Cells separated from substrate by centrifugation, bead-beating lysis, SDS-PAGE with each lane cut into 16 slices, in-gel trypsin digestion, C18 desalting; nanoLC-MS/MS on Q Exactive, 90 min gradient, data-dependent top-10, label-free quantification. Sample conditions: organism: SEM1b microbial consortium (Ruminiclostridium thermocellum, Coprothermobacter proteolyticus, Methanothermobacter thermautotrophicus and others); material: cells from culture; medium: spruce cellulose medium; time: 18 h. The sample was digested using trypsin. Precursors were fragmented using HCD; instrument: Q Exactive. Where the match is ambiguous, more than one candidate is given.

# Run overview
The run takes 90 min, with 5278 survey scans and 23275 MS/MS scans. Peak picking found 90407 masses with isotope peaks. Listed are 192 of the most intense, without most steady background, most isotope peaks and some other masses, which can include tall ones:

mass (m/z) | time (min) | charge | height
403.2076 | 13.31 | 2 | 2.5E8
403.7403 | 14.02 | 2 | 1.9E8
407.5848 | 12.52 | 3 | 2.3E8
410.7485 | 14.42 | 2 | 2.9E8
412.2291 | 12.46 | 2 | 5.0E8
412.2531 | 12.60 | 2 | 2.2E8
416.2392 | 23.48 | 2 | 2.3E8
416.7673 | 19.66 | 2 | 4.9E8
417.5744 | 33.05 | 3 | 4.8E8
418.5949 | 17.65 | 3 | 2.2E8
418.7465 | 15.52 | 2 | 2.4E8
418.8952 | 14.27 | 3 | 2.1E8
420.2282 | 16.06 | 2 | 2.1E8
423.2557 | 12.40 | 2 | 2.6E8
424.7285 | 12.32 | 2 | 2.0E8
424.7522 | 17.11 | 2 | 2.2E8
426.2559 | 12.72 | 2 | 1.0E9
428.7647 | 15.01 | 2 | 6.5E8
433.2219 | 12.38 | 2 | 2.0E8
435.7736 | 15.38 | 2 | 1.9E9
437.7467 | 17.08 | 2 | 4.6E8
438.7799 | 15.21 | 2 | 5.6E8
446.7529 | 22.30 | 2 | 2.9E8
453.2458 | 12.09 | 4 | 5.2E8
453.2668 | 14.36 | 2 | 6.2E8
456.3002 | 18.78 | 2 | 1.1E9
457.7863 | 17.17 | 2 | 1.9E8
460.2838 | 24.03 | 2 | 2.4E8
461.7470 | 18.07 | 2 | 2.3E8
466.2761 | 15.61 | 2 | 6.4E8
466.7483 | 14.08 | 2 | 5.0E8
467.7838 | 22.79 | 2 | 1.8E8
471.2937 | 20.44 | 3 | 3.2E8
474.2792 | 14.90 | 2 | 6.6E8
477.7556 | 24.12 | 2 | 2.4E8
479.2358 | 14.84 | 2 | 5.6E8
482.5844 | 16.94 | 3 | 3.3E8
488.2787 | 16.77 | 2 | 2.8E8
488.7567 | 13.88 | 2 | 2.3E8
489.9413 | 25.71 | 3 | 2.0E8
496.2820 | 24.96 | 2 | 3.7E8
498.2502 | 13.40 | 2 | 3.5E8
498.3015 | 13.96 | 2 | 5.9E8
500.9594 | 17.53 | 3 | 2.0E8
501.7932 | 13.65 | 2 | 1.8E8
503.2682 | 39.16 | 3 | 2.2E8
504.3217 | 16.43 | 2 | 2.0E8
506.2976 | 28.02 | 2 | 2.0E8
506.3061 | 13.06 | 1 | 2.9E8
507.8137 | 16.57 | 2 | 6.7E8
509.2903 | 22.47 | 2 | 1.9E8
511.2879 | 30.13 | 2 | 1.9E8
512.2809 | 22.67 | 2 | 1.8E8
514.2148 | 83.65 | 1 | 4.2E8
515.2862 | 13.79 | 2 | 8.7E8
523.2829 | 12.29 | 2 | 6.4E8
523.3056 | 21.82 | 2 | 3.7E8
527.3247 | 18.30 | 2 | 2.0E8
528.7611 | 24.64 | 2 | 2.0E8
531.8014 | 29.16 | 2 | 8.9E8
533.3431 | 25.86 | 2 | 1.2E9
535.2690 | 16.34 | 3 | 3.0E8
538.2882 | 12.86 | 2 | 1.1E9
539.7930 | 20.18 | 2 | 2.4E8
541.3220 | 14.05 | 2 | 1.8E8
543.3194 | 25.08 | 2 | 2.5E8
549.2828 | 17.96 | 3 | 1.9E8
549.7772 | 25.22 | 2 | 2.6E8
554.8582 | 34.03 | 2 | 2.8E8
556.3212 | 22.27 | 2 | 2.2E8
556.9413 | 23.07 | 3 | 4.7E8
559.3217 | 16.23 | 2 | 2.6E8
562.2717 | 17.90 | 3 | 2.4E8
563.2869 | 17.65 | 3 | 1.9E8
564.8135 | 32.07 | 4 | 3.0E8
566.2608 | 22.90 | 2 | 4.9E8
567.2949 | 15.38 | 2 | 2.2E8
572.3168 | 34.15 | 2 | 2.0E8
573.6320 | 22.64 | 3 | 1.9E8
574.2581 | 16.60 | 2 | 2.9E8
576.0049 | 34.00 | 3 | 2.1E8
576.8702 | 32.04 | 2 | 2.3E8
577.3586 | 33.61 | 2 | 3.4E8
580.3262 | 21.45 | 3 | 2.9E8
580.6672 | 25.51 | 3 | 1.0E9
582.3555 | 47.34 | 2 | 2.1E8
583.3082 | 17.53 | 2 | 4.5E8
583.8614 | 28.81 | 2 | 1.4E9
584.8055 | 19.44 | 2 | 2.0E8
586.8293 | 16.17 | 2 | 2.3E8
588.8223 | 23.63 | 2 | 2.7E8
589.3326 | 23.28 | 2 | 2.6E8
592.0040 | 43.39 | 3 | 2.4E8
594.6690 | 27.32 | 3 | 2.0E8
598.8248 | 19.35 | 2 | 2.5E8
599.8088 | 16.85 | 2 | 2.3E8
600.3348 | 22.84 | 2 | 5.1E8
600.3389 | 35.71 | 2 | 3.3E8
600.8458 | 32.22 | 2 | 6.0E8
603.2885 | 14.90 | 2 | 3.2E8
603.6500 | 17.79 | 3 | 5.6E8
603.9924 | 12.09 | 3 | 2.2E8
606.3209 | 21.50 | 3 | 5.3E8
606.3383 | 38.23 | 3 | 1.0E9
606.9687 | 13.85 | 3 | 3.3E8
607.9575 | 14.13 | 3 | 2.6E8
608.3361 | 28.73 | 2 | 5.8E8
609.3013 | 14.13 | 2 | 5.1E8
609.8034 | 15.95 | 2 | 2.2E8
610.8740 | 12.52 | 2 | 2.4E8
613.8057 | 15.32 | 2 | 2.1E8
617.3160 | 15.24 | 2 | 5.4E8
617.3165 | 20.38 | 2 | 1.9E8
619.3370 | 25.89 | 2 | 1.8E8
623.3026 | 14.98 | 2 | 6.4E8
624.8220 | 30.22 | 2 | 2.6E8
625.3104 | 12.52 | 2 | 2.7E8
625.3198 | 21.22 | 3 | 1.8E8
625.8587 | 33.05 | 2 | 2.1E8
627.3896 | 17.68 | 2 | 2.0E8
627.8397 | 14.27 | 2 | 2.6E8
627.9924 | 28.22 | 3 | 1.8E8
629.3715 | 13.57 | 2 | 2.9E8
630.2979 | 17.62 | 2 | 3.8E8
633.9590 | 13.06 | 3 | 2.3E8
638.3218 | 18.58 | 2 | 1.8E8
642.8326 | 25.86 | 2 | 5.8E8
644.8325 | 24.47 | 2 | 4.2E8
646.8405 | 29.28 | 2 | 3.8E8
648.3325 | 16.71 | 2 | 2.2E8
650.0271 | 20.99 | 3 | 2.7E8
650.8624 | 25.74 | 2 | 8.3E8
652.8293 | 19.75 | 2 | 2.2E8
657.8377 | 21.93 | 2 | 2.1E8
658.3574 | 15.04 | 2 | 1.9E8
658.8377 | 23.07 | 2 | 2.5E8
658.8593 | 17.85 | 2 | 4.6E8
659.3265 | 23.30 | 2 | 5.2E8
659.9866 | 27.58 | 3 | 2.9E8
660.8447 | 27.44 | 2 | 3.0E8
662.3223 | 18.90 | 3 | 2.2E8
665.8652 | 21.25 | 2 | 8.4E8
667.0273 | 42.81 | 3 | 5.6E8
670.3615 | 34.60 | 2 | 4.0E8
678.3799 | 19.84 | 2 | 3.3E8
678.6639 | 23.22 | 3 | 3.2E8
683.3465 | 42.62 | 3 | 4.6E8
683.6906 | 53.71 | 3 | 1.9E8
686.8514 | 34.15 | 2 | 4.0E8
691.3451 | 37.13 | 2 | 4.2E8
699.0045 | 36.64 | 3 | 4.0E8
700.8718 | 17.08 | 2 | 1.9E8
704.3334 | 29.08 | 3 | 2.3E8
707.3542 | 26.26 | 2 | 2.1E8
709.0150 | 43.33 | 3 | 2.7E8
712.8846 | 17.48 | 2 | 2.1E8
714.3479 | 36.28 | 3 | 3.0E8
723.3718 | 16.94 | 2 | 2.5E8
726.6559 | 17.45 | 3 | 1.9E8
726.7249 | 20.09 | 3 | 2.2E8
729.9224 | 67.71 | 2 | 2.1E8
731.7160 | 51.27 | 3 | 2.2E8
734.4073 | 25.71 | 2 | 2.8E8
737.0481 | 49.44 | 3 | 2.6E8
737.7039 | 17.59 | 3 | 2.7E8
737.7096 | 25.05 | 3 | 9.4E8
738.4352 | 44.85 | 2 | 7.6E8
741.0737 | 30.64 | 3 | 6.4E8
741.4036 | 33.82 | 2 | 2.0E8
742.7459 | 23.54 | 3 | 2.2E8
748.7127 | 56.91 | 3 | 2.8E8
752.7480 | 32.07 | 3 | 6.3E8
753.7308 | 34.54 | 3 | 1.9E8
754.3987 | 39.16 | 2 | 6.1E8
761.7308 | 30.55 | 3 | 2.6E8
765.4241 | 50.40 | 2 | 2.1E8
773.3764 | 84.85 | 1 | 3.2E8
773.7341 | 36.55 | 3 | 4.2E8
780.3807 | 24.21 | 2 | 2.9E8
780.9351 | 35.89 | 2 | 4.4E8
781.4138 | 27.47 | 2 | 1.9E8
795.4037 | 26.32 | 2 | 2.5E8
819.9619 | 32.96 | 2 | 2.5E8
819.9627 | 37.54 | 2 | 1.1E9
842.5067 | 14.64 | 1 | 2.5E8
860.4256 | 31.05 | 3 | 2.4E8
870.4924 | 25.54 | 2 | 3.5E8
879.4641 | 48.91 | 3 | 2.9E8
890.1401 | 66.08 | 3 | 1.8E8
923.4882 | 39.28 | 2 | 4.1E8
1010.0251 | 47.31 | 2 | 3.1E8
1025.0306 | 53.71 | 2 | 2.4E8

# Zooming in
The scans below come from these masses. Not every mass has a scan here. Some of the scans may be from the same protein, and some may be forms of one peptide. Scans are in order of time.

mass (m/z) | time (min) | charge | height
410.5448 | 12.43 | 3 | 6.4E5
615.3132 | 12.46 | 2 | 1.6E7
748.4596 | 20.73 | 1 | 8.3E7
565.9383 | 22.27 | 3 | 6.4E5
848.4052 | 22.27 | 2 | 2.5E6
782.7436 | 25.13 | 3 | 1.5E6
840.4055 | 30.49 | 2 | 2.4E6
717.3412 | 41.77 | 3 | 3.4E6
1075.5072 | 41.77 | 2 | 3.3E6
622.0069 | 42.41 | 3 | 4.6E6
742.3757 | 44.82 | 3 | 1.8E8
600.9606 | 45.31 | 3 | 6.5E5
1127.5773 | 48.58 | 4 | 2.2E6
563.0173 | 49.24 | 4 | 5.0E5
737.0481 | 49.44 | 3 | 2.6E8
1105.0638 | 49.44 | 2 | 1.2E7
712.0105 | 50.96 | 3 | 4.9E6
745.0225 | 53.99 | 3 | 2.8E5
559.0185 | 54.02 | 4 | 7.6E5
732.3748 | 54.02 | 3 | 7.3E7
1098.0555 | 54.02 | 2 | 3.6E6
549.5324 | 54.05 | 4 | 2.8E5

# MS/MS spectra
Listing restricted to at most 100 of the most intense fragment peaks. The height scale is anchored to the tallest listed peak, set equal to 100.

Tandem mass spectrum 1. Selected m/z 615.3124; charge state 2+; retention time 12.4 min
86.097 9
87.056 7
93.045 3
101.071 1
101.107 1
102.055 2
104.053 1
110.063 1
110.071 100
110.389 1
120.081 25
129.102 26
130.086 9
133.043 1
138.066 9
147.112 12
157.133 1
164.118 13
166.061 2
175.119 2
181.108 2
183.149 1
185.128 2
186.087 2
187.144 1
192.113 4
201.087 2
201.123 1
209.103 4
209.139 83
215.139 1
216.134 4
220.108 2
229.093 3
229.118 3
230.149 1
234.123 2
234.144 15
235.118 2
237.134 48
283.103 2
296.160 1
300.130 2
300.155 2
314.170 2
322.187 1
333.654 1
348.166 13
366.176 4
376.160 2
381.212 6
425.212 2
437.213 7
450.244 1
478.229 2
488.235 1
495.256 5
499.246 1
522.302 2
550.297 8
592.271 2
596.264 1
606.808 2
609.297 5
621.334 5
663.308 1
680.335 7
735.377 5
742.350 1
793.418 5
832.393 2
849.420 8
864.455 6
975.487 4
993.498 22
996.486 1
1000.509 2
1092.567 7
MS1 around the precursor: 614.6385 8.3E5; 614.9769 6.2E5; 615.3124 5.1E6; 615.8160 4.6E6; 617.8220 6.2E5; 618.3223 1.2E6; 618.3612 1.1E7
Peak assignments: y1 +R at 175.12; y6 at 793.42; y7 +A at 864.46; y8 +E at 993.50; y9 +V at 1092.57; b2 +HV at 237.13; b3 +E at 366.18; b4 +A at 437.21; y8-H2O at 975.49; y8-H2O^2 at 488.24; b3-H2O at 348.17; a2 at 209.14; prec-NH3^2 at 606.81; internal EA at 201.09; internal VE-CO at 201.12; internal VE at 229.12; internal VEA at 300.16; Imm-K at 101.11; Imm-E at 102.06; Imm-M at 104.05; Imm-H at 110.07
Potential peptides:
1) HVEAMVEMKR: 0.95
From: Urocanate hydratase (hutU, B5Y9A8, Coprothermobacter proteolyticus)

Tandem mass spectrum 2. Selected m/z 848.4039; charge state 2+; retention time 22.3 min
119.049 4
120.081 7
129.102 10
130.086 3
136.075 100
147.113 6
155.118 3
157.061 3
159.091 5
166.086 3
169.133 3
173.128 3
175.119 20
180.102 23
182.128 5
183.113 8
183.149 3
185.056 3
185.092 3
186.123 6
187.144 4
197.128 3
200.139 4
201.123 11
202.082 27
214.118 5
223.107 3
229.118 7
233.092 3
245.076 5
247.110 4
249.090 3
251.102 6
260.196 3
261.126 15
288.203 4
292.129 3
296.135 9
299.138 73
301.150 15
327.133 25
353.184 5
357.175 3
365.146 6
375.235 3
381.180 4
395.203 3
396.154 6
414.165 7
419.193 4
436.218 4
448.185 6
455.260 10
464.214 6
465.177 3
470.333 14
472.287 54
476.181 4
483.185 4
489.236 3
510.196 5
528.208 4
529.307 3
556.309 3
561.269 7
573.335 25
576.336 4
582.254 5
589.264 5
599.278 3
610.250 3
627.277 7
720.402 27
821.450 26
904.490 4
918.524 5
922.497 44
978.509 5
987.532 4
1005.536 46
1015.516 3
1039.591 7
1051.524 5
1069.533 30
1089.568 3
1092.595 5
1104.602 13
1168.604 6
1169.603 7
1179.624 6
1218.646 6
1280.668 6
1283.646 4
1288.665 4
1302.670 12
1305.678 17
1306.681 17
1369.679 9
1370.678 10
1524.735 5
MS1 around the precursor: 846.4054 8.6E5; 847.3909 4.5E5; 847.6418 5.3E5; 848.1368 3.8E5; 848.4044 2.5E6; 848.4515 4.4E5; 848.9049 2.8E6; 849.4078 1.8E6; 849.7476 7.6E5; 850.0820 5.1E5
Peak assignments: y1 +R at 175.12; y2 +L at 288.20; y3 +S at 375.24; y4 +P at 472.29; y5 +T at 573.34; y6 +F at 720.40; y7 +T at 821.45; y8 +T at 922.50; y9 +M(ox) at 1069.53; y10 +V at 1168.60; y12 +SN at 1369.68; b2 +YY at 327.13; b3 +S at 414.17; b4 +N at 528.21; b5 +V at 627.28; y4-NH3 at 455.26; y5-NH3 at 556.31; y8-H2O at 904.49; y9-CH4SO at 1005.54; y9-H2O at 1051.52; y10-CH4SO at 1104.60; y11-CH4SO at 1218.65; y12-CH4SO at 1305.68; b3-H2O at 396.15; b4-H2O at 510.20; b5-NH3 at 610.25; a2 at 299.14; a5 at 599.28; internal SL-CO at 173.13; internal SL-H2O at 183.11; internal PS at 185.09; internal NV-CO at 186.12; internal SL at 201.12; internal SN at 202.08; internal NV at 214.12; internal YS-CO at 223.11; internal YS-H2O at 233.09; internal VM(ox) at 247.11; internal M(ox)T at 249.09; internal YS at 251.10; internal SNV at 301.15; internal YSN at 365.15; internal SNVM(ox) at 448.19; internal YSNV at 464.21; Imm-F at 120.08; Imm-Y at 136.08; y10 isotope at 1169.60; y12-CH4SO isotope at 1306.68; y12 isotope at 1370.68
Potential peptides:
1) YYSNVM(ox)TTFTPSLR: 0.99
From: Flavorubredoxin (SAMN05660923_02885, A0A1H3EFA0, Tepidimicrobium xylanilyticum)

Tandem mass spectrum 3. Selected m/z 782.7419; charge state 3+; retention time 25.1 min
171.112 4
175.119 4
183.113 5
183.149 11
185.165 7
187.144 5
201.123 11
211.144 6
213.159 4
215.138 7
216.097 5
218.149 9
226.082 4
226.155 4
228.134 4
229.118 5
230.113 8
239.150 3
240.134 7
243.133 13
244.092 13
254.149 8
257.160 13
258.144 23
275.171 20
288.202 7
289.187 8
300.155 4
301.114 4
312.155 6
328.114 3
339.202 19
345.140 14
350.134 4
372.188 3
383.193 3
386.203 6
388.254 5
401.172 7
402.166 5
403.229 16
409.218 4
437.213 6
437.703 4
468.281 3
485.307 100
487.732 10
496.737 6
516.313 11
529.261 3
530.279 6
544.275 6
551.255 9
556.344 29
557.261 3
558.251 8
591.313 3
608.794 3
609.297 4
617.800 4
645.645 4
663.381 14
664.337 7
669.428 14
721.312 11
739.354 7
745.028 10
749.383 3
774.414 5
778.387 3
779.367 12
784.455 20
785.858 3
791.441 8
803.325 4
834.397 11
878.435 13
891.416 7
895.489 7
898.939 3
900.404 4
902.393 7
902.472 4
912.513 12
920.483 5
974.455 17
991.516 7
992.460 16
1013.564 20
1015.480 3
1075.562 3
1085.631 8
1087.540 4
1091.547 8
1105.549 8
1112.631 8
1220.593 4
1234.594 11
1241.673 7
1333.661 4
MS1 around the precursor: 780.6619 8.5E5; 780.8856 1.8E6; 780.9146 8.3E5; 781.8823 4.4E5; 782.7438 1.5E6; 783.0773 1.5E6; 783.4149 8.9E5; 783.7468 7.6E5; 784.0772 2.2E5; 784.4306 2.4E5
Peak assignments: y2 +QK at 275.17; y3 +I at 388.25; y4 +P at 485.31; y5 +A at 556.34; y6 +I at 669.43; y7 +D at 784.46; y8 +Q at 912.51; y9 +T at 1013.56; y10 +V at 1112.63; y11 +E at 1241.67; b2 +NE at 244.09; b3 +K at 372.19; b5 +GE at 558.25; b6 +Y at 721.31; b7 +L at 834.40; b8 +G at 891.42; b9 +T at 992.46; b9^2 at 496.74; b10 +I at 1105.55; b11 +E at 1234.59; b11^2 at 617.80; b12 +V at 1333.66; y2-H2O at 257.16; y2-NH3 at 258.14; y4-NH3 at 468.28; y8-NH3 at 895.49; b2-H2O at 226.08; b8-NH3^2 at 437.70; b9-H2O at 974.46; b9-H2O^2 at 487.73; b10-H2O at 1087.54; b10-H2O^2 at 544.28; b11-H2O^2 at 608.79; b20-H2O^2 at 1091.55; a2 at 216.10; internal LG at 171.11; internal VT-H2O at 183.11; internal PI-CO at 183.15; internal TI-CO at 187.14; internal VT at 201.12; internal PI at 211.14; internal TI at 215.14; internal EV at 229.12; internal TQ at 230.11; internal IE at 243.13; internal DIA at 300.16; internal PIQ at 339.20; internal TQD at 345.14; internal GEY at 350.13; b11-H2O^2 isotope at 609.30
Potential peptides:
1) NEKGEYLGTIEVTQDIAPIQK: 0.99
From: DUF438 domain-containing protein (Cthe_1509, A3DFK8, Acetivibrio thermocellus)

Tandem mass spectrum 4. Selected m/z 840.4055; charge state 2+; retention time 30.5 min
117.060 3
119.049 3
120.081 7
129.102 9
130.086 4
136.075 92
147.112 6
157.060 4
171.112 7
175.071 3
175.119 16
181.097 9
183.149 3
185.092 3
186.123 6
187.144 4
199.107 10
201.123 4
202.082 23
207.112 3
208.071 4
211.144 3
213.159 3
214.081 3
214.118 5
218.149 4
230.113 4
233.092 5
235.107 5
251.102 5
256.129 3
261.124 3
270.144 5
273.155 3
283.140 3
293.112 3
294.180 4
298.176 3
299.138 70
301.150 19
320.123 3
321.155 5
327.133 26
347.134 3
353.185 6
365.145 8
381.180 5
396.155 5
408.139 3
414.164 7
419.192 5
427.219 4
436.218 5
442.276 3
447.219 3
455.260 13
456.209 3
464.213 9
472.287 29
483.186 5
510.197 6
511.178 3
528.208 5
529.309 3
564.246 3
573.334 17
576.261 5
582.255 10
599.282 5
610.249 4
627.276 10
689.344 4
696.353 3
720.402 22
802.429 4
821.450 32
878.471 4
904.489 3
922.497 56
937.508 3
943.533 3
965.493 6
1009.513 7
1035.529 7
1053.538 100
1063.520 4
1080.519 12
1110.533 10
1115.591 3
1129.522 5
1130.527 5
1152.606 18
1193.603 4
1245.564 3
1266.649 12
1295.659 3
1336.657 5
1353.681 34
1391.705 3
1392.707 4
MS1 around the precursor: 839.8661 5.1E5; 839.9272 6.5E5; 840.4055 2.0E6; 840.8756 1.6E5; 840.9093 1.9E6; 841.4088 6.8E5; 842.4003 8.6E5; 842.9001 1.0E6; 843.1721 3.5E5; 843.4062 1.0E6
Compared with scan 2, the neutral mass is about 16.00 Da lighter. Recurring here: scan 2's b4, b5, y1, y4, y5, y6, y7 and y8. Shifted by that mass: scan 2's y9 to 1053.54, y10 to 1152.61, y12 to 1353.68.
Peak assignments: y1 +R at 175.12; y4 +PSL at 472.29; y5 +T at 573.33; y6 +F at 720.40; y7 +T at 821.45; y8 +T at 922.50; y9 +M at 1053.54; y10 +V at 1152.61; y11 +N at 1266.65; y12 +S at 1353.68; b2 +YY at 327.13; b3 +S at 414.16; b4 +N at 528.21; b5 +V at 627.28; y4-NH3 at 455.26; y8-H2O at 904.49; y9-H2O at 1035.53; y12-NH3 at 1336.66; b3-H2O at 396.16; b4-H2O at 510.20; b4-NH3 at 511.18; b5-NH3 at 610.25; a2 at 299.14; a5 at 599.28; internal TP-CO at 171.11; internal TP-H2O at 181.10; internal PS at 185.09; internal NV-CO at 186.12; internal TP at 199.11; internal SL at 201.12; internal SN at 202.08; internal NV at 214.12; internal YS-H2O at 233.09; internal YS at 251.10; internal SNV-H2O at 283.14; internal PSL at 298.18; internal SNV at 301.15; internal YSN-H2O at 347.13; internal YSN at 365.15; internal YSNV at 464.21; Imm-F at 120.08; Imm-Y at 136.08
Potential peptides:
1) YYSNVMTTFTPSLR: 0.99
From: Flavorubredoxin (SAMN05660923_02885, A0A1H3EFA0, Tepidimicrobium xylanilyticum)

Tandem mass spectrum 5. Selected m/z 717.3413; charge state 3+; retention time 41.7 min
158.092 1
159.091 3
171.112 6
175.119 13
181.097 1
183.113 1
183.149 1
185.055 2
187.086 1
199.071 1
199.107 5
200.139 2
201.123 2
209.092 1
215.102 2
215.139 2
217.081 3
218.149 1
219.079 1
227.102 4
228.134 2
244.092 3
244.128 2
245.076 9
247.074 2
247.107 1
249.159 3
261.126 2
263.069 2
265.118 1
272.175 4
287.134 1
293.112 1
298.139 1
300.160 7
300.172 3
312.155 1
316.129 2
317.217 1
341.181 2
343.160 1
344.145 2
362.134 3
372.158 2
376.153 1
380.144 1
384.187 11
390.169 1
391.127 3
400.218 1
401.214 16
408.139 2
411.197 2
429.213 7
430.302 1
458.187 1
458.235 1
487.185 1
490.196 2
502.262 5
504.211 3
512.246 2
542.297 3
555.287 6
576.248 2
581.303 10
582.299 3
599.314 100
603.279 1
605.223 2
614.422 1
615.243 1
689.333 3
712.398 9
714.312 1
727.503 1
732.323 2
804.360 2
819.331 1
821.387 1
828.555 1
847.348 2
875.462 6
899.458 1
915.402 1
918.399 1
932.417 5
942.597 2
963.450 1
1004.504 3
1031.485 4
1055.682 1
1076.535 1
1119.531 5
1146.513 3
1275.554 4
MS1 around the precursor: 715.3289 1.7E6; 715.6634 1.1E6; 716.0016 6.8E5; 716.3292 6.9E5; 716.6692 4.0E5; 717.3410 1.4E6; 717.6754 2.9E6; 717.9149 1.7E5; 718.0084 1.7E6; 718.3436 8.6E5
Peak assignments: y1 +R at 175.12; y3 +PE at 401.21; y4 +T at 502.26; y5 +P at 599.31; y5^2 at 300.16; y6 +I at 712.40; y7 +Y at 875.46; b2 +IW at 300.17; b3 +E at 429.21; b4 +L at 542.30; b5 +M(ox) at 689.33; b10 at 1275.55; y1-NH3 at 158.09; y2-NH3 at 287.13; y3-NH3 at 384.19; y5-H2O at 581.30; a2 at 272.18; internal PT-CO at 171.11; internal PT-H2O at 181.10; internal PT at 199.11; internal QV-CO at 200.14; internal PE-H2O at 209.09; internal VD at 215.10; internal PE at 227.10; internal QV at 228.13; internal LM(ox) at 261.13; internal WE at 316.13; internal QVD at 343.16; internal ELM(ox)-H2O at 372.16; internal ELM(ox) at 390.17; internal QVDN(deam) at 458.19; internal M(ox)EQV at 504.21; internal WELM(ox) at 576.25; Imm-W at 159.09
Potential peptides:
1) IWELM(ox)EQVDN(deam)YIPTPER: 0.65
2) IWELM(ox)EQ(deam)VDNYIPTPER: 0.25
From: Elongation factor Tu (tufA, F4LRF2, Tepidanaerobacter acetatoxydans)

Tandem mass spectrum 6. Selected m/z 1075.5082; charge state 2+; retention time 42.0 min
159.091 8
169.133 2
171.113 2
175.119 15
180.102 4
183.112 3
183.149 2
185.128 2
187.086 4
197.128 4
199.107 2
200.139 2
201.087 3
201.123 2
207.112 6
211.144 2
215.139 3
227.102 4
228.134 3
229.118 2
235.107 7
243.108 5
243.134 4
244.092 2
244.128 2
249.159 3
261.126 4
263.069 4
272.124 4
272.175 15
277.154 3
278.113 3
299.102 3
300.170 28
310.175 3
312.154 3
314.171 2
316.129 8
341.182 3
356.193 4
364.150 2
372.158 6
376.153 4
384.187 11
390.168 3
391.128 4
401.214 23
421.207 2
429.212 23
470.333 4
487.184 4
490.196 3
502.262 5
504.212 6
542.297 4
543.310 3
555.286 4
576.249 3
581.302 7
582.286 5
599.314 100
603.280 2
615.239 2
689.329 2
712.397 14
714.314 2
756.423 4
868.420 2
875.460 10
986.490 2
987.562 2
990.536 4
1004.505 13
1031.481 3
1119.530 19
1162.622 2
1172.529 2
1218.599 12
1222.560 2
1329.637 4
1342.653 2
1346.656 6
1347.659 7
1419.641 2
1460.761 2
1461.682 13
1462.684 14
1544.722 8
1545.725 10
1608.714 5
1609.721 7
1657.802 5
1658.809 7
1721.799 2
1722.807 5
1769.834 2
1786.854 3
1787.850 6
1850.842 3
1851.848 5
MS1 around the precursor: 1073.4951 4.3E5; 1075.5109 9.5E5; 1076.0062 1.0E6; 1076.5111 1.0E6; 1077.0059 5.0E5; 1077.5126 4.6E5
Peak assignments: y1 +R at 175.12; y3 +PE at 401.21; y4 +T at 502.26; y5 +P at 599.31; y6 +I at 712.40; y7 +Y at 875.46; y12 at 1461.68; y13 +M(ox) at 1608.71; y14 +L at 1721.80; y15 +E at 1850.84; b2 +IW at 300.17; b3 +E at 429.21; b4 +L at 542.30; b5 +M(ox) at 689.33; y3-NH3 at 384.19; y5-H2O at 581.30; y5-NH3 at 582.29; y13-CH4SO at 1544.72; y14-CH4SO at 1657.80; y15-CH4SO at 1786.85; a2 at 272.18; internal PT-CO at 171.11; internal IP-CO at 183.15; internal PT at 199.11; internal QV-CO at 200.14; internal IP at 211.14; internal EL-CO at 215.14; internal PE at 227.10; internal QV at 228.13; internal EL at 243.13; internal YI-CO at 249.16; internal LM(ox) at 261.13; internal YI at 277.15; internal WE at 316.13; internal ELM(ox)-H2O at 372.16; internal ELM(ox) at 390.17; internal M(ox)EQV at 504.21; internal WELM(ox) at 576.25; Imm-W at 159.09; y12 isotope at 1462.68; y13-CH4SO isotope at 1545.73; y13 isotope at 1609.72; y14-CH4SO isotope at 1658.81; y15-CH4SO isotope at 1787.85; y15 isotope at 1851.85
Potential peptides:
1) IWELM(ox)EQVDN(deam)YIPTPER: 0.50
2) IWELM(ox)EQ(deam)VDNYIPTPER: 0.45
These differ only in where the modification sits.
From: Elongation factor Tu (tufA, F4LRF2, Tepidanaerobacter acetatoxydans)

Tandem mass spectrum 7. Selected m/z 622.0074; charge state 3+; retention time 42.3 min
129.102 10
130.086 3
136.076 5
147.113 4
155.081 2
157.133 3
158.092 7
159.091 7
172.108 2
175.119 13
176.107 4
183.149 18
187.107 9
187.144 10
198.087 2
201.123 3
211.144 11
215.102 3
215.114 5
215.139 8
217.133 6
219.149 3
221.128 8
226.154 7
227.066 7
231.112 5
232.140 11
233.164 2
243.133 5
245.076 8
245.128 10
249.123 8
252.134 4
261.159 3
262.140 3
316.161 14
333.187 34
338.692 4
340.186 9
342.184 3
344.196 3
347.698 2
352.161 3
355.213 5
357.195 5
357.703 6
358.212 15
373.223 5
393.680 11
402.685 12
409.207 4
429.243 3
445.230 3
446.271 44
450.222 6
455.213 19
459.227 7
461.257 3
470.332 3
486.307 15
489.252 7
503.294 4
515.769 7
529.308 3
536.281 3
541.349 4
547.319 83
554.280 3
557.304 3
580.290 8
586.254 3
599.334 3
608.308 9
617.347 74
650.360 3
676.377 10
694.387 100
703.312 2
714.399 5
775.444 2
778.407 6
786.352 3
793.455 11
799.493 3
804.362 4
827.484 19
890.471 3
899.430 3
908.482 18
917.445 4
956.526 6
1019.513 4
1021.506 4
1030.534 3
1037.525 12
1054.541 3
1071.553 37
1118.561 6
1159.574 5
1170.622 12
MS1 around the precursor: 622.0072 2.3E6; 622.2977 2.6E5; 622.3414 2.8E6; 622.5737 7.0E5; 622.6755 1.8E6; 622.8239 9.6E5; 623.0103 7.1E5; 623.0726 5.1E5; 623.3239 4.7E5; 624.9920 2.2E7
Peak assignments: y1 +R at 175.12; y2 +G at 232.14; y3 +T at 333.19; y4 +I at 446.27; y5 +T at 547.32; y6 +F at 694.39; y6^2 at 347.70; y7 +V at 793.46; y8 +D at 908.48; y9 +E at 1037.53; b2 +KP at 226.15; b3 +F at 373.22; b4 +L at 486.31; b5 +M at 617.35; b6 +P at 714.40; b6^2 at 357.70; b7 +I at 827.48; b8 +E at 956.53; b9 +D at 1071.55; b9^2 at 536.28; b10 +V at 1170.62; y1-NH3 at 158.09; y2-NH3 at 215.11; y3-NH3 at 316.16; y4-NH3 at 429.24; y5-H2O at 529.31; y6-H2O at 676.38; y6-H2O^2 at 338.69; y7-H2O at 775.44; y8-H2O at 890.47; y9-H2O at 1019.51; b3-H2O at 355.21; b5-H2O at 599.33; a7 at 799.49; internal PI-CO at 183.15; internal DV-CO at 187.11; internal TI-CO at 187.14; internal PI at 211.14; internal DV at 215.10; internal TI at 215.14; internal PF-CO at 217.13; internal FT-CO at 221.13; internal ED-H2O at 227.07; internal FT-H2O at 231.11; internal FL-CO at 233.16; internal IE at 243.13; internal ED at 245.08; internal PF at 245.13; internal FT at 249.12; internal FL at 261.16; internal PIE at 340.19; internal LMP at 342.18; internal PFL at 358.21; internal PIED at 455.21; internal PFLM at 489.25; internal PIEDV at 554.28
Potential peptides:
1) KPFLMPIEDVFTITGR: 0.99
From: Elongation factor Tu (tufA, F4LRF2, Tepidanaerobacter acetatoxydans)

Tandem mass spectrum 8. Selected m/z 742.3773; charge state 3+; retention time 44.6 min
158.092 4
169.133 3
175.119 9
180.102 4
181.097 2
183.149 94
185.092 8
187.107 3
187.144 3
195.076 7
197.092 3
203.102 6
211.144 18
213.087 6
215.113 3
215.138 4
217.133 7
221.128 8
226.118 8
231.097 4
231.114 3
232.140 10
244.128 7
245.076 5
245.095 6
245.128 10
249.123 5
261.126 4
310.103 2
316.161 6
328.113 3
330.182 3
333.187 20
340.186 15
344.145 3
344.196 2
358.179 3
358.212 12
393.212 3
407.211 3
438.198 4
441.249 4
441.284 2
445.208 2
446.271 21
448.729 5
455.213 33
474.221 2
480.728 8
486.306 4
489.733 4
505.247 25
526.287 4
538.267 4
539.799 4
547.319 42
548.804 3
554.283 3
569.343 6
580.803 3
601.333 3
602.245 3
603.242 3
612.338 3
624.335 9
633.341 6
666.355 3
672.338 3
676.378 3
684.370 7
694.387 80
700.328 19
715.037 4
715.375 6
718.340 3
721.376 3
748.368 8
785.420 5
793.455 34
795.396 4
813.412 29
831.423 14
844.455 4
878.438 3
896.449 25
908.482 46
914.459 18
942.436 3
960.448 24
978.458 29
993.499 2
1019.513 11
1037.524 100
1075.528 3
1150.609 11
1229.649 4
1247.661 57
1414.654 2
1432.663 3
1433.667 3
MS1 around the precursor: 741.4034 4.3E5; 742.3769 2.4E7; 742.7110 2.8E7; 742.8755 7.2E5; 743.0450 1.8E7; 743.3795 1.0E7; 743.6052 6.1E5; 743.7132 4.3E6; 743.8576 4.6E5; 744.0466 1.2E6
Peak assignments: none
Potential peptides: not identified

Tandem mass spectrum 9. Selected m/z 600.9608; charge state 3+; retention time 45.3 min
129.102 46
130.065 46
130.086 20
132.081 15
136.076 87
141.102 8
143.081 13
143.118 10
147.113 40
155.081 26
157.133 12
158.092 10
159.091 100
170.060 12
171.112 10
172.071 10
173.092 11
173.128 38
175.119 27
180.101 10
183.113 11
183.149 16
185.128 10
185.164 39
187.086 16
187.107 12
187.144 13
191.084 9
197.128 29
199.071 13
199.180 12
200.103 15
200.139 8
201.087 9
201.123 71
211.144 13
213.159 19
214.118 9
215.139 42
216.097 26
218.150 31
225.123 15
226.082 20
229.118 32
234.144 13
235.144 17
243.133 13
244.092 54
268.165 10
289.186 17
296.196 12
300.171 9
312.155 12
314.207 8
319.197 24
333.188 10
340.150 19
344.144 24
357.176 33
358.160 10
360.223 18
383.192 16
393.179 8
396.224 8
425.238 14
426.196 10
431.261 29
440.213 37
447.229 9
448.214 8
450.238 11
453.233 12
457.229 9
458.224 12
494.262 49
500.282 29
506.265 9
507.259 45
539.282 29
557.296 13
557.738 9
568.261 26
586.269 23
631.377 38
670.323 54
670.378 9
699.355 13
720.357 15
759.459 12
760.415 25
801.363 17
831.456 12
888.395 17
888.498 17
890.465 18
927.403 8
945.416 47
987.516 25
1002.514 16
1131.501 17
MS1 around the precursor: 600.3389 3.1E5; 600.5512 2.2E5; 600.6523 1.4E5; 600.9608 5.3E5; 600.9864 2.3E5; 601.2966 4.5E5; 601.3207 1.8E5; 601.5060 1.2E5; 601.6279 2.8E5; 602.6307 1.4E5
Peak assignments: y1 +K at 147.11; y2 +A at 218.15; y3 +T at 319.20; y4 +M at 450.24; y5 +G at 507.26; y6 +Y at 670.32; y7 +M at 801.36; y8 +S at 888.40; y9 +G at 945.42; y10 +W at 1131.50; b2 +NE at 244.09; b5 +VTI at 557.30; b6 +L at 670.38; y1-H2O at 129.10; y1-NH3 at 130.09; y2-H2O at 200.14; y2-NH3 at 201.12; y9-H2O at 927.40; y10-NH3^2 at 557.74; b2-H2O at 226.08; b4-H2O at 426.20; b5-H2O at 539.28; a2 at 216.10; internal VTI-H2O at 296.20; internal VTI at 314.21; Imm-Y at 136.08; Imm-W at 159.09
Potential peptides:
1) NEVTILWGSMYGMTAK: 0.99
From: Flavorubredoxin (SAMN05660923_02885, A0A1H3EFA0, Tepidimicrobium xylanilyticum)
Probably co-isolated: ELDLDIVGNAESIAAAAK (3+), giving b2 at 243.13; y3 at 289.19; b3 at 358.16; y4 at 360.22; y5 at 431.26; b5 at 586.27; y7 at 631.38; b6 at 699.36; y8 at 760.42; y9 at 831.46; y11 at 1002.51

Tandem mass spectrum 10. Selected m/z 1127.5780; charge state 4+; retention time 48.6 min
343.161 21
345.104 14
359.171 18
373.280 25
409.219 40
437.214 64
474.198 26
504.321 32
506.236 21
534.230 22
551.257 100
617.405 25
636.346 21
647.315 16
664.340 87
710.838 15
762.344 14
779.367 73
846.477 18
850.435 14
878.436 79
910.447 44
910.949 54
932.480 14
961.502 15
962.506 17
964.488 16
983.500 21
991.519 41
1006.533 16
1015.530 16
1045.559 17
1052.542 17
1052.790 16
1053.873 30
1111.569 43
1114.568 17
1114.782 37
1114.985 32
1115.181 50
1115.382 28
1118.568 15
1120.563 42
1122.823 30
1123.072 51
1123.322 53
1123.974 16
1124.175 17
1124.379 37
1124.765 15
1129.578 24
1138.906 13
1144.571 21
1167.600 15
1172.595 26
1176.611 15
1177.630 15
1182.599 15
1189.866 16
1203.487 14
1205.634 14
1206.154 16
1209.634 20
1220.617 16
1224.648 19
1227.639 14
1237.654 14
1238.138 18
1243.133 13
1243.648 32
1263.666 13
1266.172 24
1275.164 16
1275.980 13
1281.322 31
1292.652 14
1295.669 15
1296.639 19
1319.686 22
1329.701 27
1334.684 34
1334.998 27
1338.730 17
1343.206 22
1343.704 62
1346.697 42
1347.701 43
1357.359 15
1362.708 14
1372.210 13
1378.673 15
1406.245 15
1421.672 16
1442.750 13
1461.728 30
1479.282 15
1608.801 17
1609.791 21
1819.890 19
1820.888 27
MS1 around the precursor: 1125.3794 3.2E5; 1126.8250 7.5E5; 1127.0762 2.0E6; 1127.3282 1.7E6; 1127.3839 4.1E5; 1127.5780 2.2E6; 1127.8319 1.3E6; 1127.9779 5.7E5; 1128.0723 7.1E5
Peak assignments: y3 +LIK at 373.28; y4 +M at 504.32; y5 +I at 617.41; y7 +ND at 846.48; y8 +D at 961.50; y12 at 1346.70; b4 at 437.21; b5 +N at 551.26; b6 +I at 664.34; b7 +D at 779.37; b8 +V at 878.44; b9 +L at 991.52; b10 +E at 1120.56; b13^2 +GNE at 710.84; b29^2 at 1609.79; b5-NH3 at 534.23; b6-NH3 at 647.32; b7-NH3 at 762.34; a4 at 409.22; a6 at 636.35; a8 at 850.44; prec-H2O^4 at 1123.07; prec-NH3^4 at 1123.32; internal NID at 343.16; internal DND at 345.10; internal NDIM at 474.20; y8 isotope at 962.51; y12 isotope at 1347.70
Potential peptides:
1) LGEHNIDVLEGNEQFINAAKIITH(ox)P(ox)NFNGNTLDNDIMLIK: 0.40
From: Trypsin (P00761, Sus scrofa), a common contaminant, if the peptide is right

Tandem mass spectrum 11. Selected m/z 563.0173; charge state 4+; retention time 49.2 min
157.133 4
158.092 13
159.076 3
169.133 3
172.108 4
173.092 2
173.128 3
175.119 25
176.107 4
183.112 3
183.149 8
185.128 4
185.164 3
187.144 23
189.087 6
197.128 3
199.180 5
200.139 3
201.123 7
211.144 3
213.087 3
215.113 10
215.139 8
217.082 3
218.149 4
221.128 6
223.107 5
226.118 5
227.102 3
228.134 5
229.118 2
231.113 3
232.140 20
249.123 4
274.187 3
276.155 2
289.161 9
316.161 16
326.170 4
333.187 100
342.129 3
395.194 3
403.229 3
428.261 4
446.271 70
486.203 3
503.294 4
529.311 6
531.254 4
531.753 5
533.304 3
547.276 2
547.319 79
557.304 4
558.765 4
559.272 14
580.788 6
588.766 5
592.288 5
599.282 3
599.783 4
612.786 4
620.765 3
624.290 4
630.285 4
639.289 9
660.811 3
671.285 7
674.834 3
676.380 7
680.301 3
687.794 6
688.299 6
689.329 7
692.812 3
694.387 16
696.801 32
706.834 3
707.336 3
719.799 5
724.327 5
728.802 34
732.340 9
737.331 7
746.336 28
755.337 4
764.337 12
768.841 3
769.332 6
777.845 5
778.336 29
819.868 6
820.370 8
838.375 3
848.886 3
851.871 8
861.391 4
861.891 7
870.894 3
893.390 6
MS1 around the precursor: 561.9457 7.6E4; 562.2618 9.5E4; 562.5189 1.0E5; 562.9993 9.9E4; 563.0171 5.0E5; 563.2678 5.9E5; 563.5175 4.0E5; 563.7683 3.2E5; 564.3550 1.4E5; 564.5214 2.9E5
Against scan 7, the neutral mass is about 385.04 Da heavier. The peaks in common include scan 7's y1, y2, y3, y4, y5 and y6. Moved by the same mass, divided by the ion's charge: scan 7's b9^2 to 728.80 (b12^2 here).
Peak assignments: y1 +R at 175.12; y2 +G at 232.14; y3 +T at 333.19; y4 +I at 446.27; y5 +T at 547.32; y6 +F at 694.39; b2 +DT at 217.08; b9^2 at 531.25; b11^2 +IE(ca) at 671.29; b12^2 +D at 728.80; b13^2 +V at 778.34; b14^2 +F at 851.87; y1-NH3 at 158.09; y2-NH3 at 215.11; y3-NH3 at 316.16; y4-H2O at 428.26; y5-H2O at 529.31; y6-H2O at 676.38; b12-H2O^2 at 719.80; b13-H2O^2 at 769.33; b15-H2O^2 at 893.39; a2 at 189.09; prec-NH3^4 at 558.77; internal TG at 159.08; internal PI-CO at 183.15; internal TI-CO at 187.14; internal TI-H2O at 197.13; internal PI at 211.14; internal TI at 215.14; internal FT-CO at 221.13; internal FT-H2O at 231.11; internal FT at 249.12; b9^2 isotope at 531.75
Potential peptides:
1) DTDKPFLM(ox)PIEDVFTITGR and a calcium ion in place of two protons (+37.947 Da), position not fixed by the fragments: 0.85
From: Elongation factor Tu (tufA, F4LRF2, Tepidanaerobacter acetatoxydans)

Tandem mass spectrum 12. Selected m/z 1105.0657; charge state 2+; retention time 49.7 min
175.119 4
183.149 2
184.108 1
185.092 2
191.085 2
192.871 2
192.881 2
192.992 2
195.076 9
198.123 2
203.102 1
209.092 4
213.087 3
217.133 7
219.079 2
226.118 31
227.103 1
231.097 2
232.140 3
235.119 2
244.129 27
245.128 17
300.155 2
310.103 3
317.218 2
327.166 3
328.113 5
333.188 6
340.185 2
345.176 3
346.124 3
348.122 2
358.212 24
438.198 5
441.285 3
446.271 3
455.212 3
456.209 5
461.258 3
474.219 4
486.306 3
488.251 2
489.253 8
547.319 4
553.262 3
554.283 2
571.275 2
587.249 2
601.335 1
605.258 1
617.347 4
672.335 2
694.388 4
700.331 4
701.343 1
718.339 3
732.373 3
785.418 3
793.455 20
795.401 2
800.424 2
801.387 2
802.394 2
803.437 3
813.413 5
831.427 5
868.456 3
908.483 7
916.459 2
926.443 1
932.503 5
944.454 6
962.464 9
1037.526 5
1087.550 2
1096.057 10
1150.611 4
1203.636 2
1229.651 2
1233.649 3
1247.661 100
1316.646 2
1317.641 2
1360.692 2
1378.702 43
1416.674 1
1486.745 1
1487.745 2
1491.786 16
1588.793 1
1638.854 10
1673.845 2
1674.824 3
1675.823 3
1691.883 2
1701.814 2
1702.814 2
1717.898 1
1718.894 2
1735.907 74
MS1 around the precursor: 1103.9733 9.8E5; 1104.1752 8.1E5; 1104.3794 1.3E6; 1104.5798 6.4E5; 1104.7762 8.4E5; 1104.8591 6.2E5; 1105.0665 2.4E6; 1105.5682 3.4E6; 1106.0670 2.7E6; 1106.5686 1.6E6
Peak assignments: none
Potential peptides: no reliable match

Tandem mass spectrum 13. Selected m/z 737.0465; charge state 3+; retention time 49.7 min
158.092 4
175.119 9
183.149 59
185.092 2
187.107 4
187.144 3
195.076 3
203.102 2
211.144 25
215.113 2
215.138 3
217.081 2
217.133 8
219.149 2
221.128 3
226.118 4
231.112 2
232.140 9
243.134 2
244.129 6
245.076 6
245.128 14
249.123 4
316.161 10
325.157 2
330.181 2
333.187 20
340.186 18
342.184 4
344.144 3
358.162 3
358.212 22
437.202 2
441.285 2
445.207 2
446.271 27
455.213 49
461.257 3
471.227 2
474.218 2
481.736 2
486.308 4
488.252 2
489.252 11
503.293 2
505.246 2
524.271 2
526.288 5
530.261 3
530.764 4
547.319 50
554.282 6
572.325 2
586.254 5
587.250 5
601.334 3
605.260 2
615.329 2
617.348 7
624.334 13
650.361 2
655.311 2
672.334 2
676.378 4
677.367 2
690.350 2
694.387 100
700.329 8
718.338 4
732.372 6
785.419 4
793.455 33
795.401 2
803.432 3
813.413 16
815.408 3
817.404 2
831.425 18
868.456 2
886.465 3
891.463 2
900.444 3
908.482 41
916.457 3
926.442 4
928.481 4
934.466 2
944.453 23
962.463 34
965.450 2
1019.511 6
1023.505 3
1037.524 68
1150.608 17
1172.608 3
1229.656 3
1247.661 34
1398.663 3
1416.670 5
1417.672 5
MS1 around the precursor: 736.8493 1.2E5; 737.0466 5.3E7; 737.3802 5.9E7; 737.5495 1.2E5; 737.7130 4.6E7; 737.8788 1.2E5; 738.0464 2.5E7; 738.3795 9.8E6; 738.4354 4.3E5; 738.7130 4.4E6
Peak assignments: none
Potential peptides: unidentified

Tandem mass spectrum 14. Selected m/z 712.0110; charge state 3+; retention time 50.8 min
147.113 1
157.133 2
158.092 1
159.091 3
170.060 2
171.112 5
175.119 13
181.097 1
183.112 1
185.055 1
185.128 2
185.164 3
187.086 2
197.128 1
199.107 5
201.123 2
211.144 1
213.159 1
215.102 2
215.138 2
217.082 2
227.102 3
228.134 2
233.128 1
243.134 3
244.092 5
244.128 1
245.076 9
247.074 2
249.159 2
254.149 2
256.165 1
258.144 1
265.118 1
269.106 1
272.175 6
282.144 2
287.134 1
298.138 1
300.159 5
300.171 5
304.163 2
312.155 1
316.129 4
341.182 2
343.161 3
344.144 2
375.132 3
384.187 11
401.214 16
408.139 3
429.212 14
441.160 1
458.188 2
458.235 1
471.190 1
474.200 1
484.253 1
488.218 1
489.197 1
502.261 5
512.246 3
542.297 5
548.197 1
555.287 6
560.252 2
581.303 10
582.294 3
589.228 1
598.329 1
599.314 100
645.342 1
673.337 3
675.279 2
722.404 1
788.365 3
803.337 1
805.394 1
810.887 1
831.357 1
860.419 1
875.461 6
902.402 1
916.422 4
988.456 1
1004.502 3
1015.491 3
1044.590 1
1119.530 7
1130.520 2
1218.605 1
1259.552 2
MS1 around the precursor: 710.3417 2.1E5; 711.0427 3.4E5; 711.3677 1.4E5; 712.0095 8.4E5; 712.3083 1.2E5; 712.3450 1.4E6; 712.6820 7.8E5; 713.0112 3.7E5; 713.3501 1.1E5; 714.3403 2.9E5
Peak assignments: y1 +R at 175.12; y2 +E at 304.16; y3 +P at 401.21; y4 +T at 502.26; y5 +P at 599.31; y5^2 at 300.16; y7 +YI at 875.46; b2 +IW at 300.17; b3 +E at 429.21; b4 +L at 542.30; b5 +M at 673.34; b10 at 1259.55; y1-NH3 at 158.09; y2-NH3 at 287.13; y3-NH3 at 384.19; y4-H2O at 484.25; y5-H2O at 581.30; a2 at 272.18; a5 at 645.34; internal PT-CO at 171.11; internal PT-H2O at 181.10; internal PT at 199.11; internal IP at 211.14; internal VD at 215.10; internal EL-CO at 215.14; internal PE at 227.10; internal QV at 228.13; internal EL at 243.13; internal WE at 316.13; internal QVD at 343.16; internal QVDN(deam) at 458.19; internal MEQV at 488.22; internal WELM at 560.25; Imm-W at 159.09
Potential peptides:
1) IWELMEQVDN(deam)YIPTPER: 0.65
2) IWELMEQ(deam)VDNYIPTPER: 0.20
From: Elongation factor Tu (tufA, F4LRF2, Tepidanaerobacter acetatoxydans)

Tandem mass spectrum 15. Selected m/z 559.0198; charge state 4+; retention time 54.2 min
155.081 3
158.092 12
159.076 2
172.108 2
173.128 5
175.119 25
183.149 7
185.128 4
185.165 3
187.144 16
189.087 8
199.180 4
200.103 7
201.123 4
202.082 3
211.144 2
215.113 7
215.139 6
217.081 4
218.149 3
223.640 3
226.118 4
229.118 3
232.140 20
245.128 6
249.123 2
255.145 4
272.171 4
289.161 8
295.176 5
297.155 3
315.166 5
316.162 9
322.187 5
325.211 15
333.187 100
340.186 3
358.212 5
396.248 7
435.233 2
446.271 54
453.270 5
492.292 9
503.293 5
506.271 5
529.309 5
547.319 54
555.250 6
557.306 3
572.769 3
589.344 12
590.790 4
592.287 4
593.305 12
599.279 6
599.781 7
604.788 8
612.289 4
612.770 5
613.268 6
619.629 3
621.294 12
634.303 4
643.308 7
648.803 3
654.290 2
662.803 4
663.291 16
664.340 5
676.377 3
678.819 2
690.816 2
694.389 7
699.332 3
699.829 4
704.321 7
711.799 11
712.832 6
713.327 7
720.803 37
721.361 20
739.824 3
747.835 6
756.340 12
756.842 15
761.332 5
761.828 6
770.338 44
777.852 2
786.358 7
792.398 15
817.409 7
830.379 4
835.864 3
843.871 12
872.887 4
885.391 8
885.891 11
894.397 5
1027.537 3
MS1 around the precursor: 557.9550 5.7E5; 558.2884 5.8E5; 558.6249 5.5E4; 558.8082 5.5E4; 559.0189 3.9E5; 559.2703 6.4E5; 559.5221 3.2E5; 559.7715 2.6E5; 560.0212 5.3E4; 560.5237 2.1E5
Compared with scan 7, the neutral mass is about 369.05 Da heavier. Recurring here: scan 7's y1, y2, y3, y4, y5 and y6. Moved by the same mass, divided by the ion's charge: scan 7's b9^2 to 720.80 (b12^2 here).
Peak assignments: y1 +R at 175.12; y2 +G at 232.14; y3 +T at 333.19; y4 +I at 446.27; y4^2 at 223.64; y5 +T at 547.32; y6 +F at 694.39; y11^2 at 643.31; b2 +DT at 217.08; b6 at 704.32; b7 +L at 817.41; b11^2 at 663.29; b12^2 +D at 720.80; b13^2 +V at 770.34; b14^2 +F at 843.87; b15^2 +T at 894.40; y1-NH3 at 158.09; y2-NH3 at 215.11; y3-NH3 at 316.16; y5-H2O at 529.31; y6-H2O at 676.38; y11-H2O^2 at 634.30; y12-H2O^2 at 699.83; b11-H2O^2 at 654.29; b12-H2O^2 at 711.80; b13-H2O^2 at 761.33; b13-NH3^2 at 761.83; b15-H2O^2 at 885.39; b15-NH3^2 at 885.89; a2 at 189.09; internal TG at 159.08; internal PI-CO at 183.15; internal TI-CO at 187.14; internal PI at 211.14; internal TI at 215.14; internal PF at 245.13; internal FT at 249.12; internal PFL at 358.21
Potential peptides:
1) DTDKPFLMPIEDVFTITGR, carrying a potassium ion in place of a proton (+37.956 Da) at an undetermined site: 0.90
From: Elongation factor Tu (tufA, F4LRF2, Tepidanaerobacter acetatoxydans)

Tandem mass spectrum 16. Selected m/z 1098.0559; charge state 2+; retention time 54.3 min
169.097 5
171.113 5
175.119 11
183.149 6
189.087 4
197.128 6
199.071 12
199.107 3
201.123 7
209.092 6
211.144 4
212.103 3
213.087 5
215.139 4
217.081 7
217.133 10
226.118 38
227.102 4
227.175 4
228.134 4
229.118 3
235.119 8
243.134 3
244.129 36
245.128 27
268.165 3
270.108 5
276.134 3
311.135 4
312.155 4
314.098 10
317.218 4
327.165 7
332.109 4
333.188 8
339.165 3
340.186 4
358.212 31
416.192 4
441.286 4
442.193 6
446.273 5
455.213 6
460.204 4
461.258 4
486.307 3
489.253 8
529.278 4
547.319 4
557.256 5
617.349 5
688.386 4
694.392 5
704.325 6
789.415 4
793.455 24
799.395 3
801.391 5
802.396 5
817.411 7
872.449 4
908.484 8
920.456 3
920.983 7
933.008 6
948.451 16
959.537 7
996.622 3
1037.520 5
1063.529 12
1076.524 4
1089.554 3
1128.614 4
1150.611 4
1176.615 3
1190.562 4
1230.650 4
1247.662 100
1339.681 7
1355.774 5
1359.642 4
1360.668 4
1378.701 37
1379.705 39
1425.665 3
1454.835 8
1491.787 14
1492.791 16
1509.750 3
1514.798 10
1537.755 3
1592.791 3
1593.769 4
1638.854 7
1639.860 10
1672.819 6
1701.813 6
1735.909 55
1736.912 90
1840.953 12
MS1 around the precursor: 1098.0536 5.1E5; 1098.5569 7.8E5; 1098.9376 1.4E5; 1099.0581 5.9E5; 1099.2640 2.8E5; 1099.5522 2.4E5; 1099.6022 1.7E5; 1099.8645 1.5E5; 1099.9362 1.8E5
Against scan 15, the neutral mass is about 37.95 Da lighter. Recurring here: that scan's b2, b6, b7, y1, y3, y4, y5 and y6.
Peak assignments: y1 +R at 175.12; y3 +TG at 333.19; y4 +I at 446.27; y5 +T at 547.32; y6 +F at 694.39; y7 +V at 793.46; y8 +D at 908.48; y9 +E at 1037.52; y10 +I at 1150.61; y11 +P at 1247.66; y12 +M at 1378.70; y13 +L at 1491.79; y14 +F at 1638.85; y15 +P at 1735.91; b2 +DT at 217.08; b3 +D at 332.11; b4 +K at 460.20; b5 +P at 557.26; b6 +F at 704.33; b7 +L at 817.41; b8 +M at 948.45; b2-H2O at 199.07; b3-H2O at 314.10; b4-H2O at 442.19; b7-H2O at 799.40; a2 at 189.09; a7 at 789.42; a8 at 920.46; internal PIE at 340.19; internal PFL at 358.21; internal PIED at 455.21; internal KPFL at 486.31; internal PFLM at 489.25; y12 isotope at 1379.71; y13 isotope at 1492.79; y14 isotope at 1639.86; y15 isotope at 1736.91
Potential peptides:
1) DTDKPFLMPIEDVFTITGR: 0.99
From: Elongation factor Tu (tufA, F4LRF2, Tepidanaerobacter acetatoxydans)
Probably co-isolated: DRDIAMVFQNYALYPHMSVFDNMAFGLK (3+), giving y3 at 317.22; b7 at 801.39; b9 at 1076.52; b10 at 1190.56; y12 at 1359.64; b13 at 1537.76

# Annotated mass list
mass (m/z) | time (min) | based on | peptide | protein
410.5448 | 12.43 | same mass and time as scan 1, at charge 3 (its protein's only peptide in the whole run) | HVEAMVEMKR | hutU (rests on one peptide)
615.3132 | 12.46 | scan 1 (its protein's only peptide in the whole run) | HVEAMVEMKR | hutU (rests on one peptide)
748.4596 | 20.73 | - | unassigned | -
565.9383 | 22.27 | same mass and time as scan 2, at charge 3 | YYSNVM(ox)TTFTPSLR | Flavorubredoxin (A0A1H3EFA0)
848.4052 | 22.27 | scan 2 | YYSNVM(ox)TTFTPSLR | Flavorubredoxin (A0A1H3EFA0)
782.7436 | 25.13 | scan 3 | NEKGEYLGTIEVTQDIAPIQK | DUF438 domain-containing protein (A3DFK8)
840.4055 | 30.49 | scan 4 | YYSNVMTTFTPSLR | Flavorubredoxin (A0A1H3EFA0)
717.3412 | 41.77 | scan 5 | IWELM(ox)EQVDN(deam)YIPTPER (uncertain) | tufA
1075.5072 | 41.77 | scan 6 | IWELM(ox)EQVDN(deam)YIPTPER (site uncertain) | tufA
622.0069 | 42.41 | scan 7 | KPFLMPIEDVFTITGR | tufA
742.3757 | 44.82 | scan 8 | unassigned | -
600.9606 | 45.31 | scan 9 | NEVTILWGSMYGMTAK | Flavorubredoxin (A0A1H3EFA0)
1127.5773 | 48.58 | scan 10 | LGEHNIDVLEGNEQFINAAKIITH(ox)P(ox)NFNGNTLDNDIMLIK (only a guess) | Trypsin (P00761) of Sus scrofa, a contaminant, if the peptide is right
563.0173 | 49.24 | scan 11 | DTDKPFLM(ox)PIEDVFTITGR + a calcium ion in place of two protons (+37.947 Da) (site open) | tufA
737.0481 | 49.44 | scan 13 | unassigned | -
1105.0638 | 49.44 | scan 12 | unassigned | -
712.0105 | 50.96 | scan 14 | IWELMEQVDN(deam)YIPTPER (uncertain) | tufA
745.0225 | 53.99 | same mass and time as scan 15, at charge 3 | DTDKPFLMPIEDVFTITGR plus a potassium ion in place of a proton (+37.956 Da), site not determined | tufA
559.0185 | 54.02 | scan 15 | DTDKPFLMPIEDVFTITGR and a potassium ion in place of a proton (+37.956 Da), position not fixed by the fragments | tufA
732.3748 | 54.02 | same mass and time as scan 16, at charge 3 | DTDKPFLMPIEDVFTITGR | tufA
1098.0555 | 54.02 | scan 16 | DTDKPFLMPIEDVFTITGR | tufA
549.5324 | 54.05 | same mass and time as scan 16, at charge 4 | DTDKPFLMPIEDVFTITGR | tufA

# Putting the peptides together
- Scans 2, 4 and 9: 2 peptides of Flavorubredoxin (SAMN05660923_02885, A0A1H3EFA0, Tepidimicrobium xylanilyticum). These scans cover residues 198-211 and 257-272 of its 407 residues.
- Scans 5, 6, 7, 11, 14, 15 and 16: 3 peptides of Elongation factor Tu (tufA, F4LRF2, Tepidanaerobacter acetatoxydans). These scans cover residues 194-229 of its 401 residues.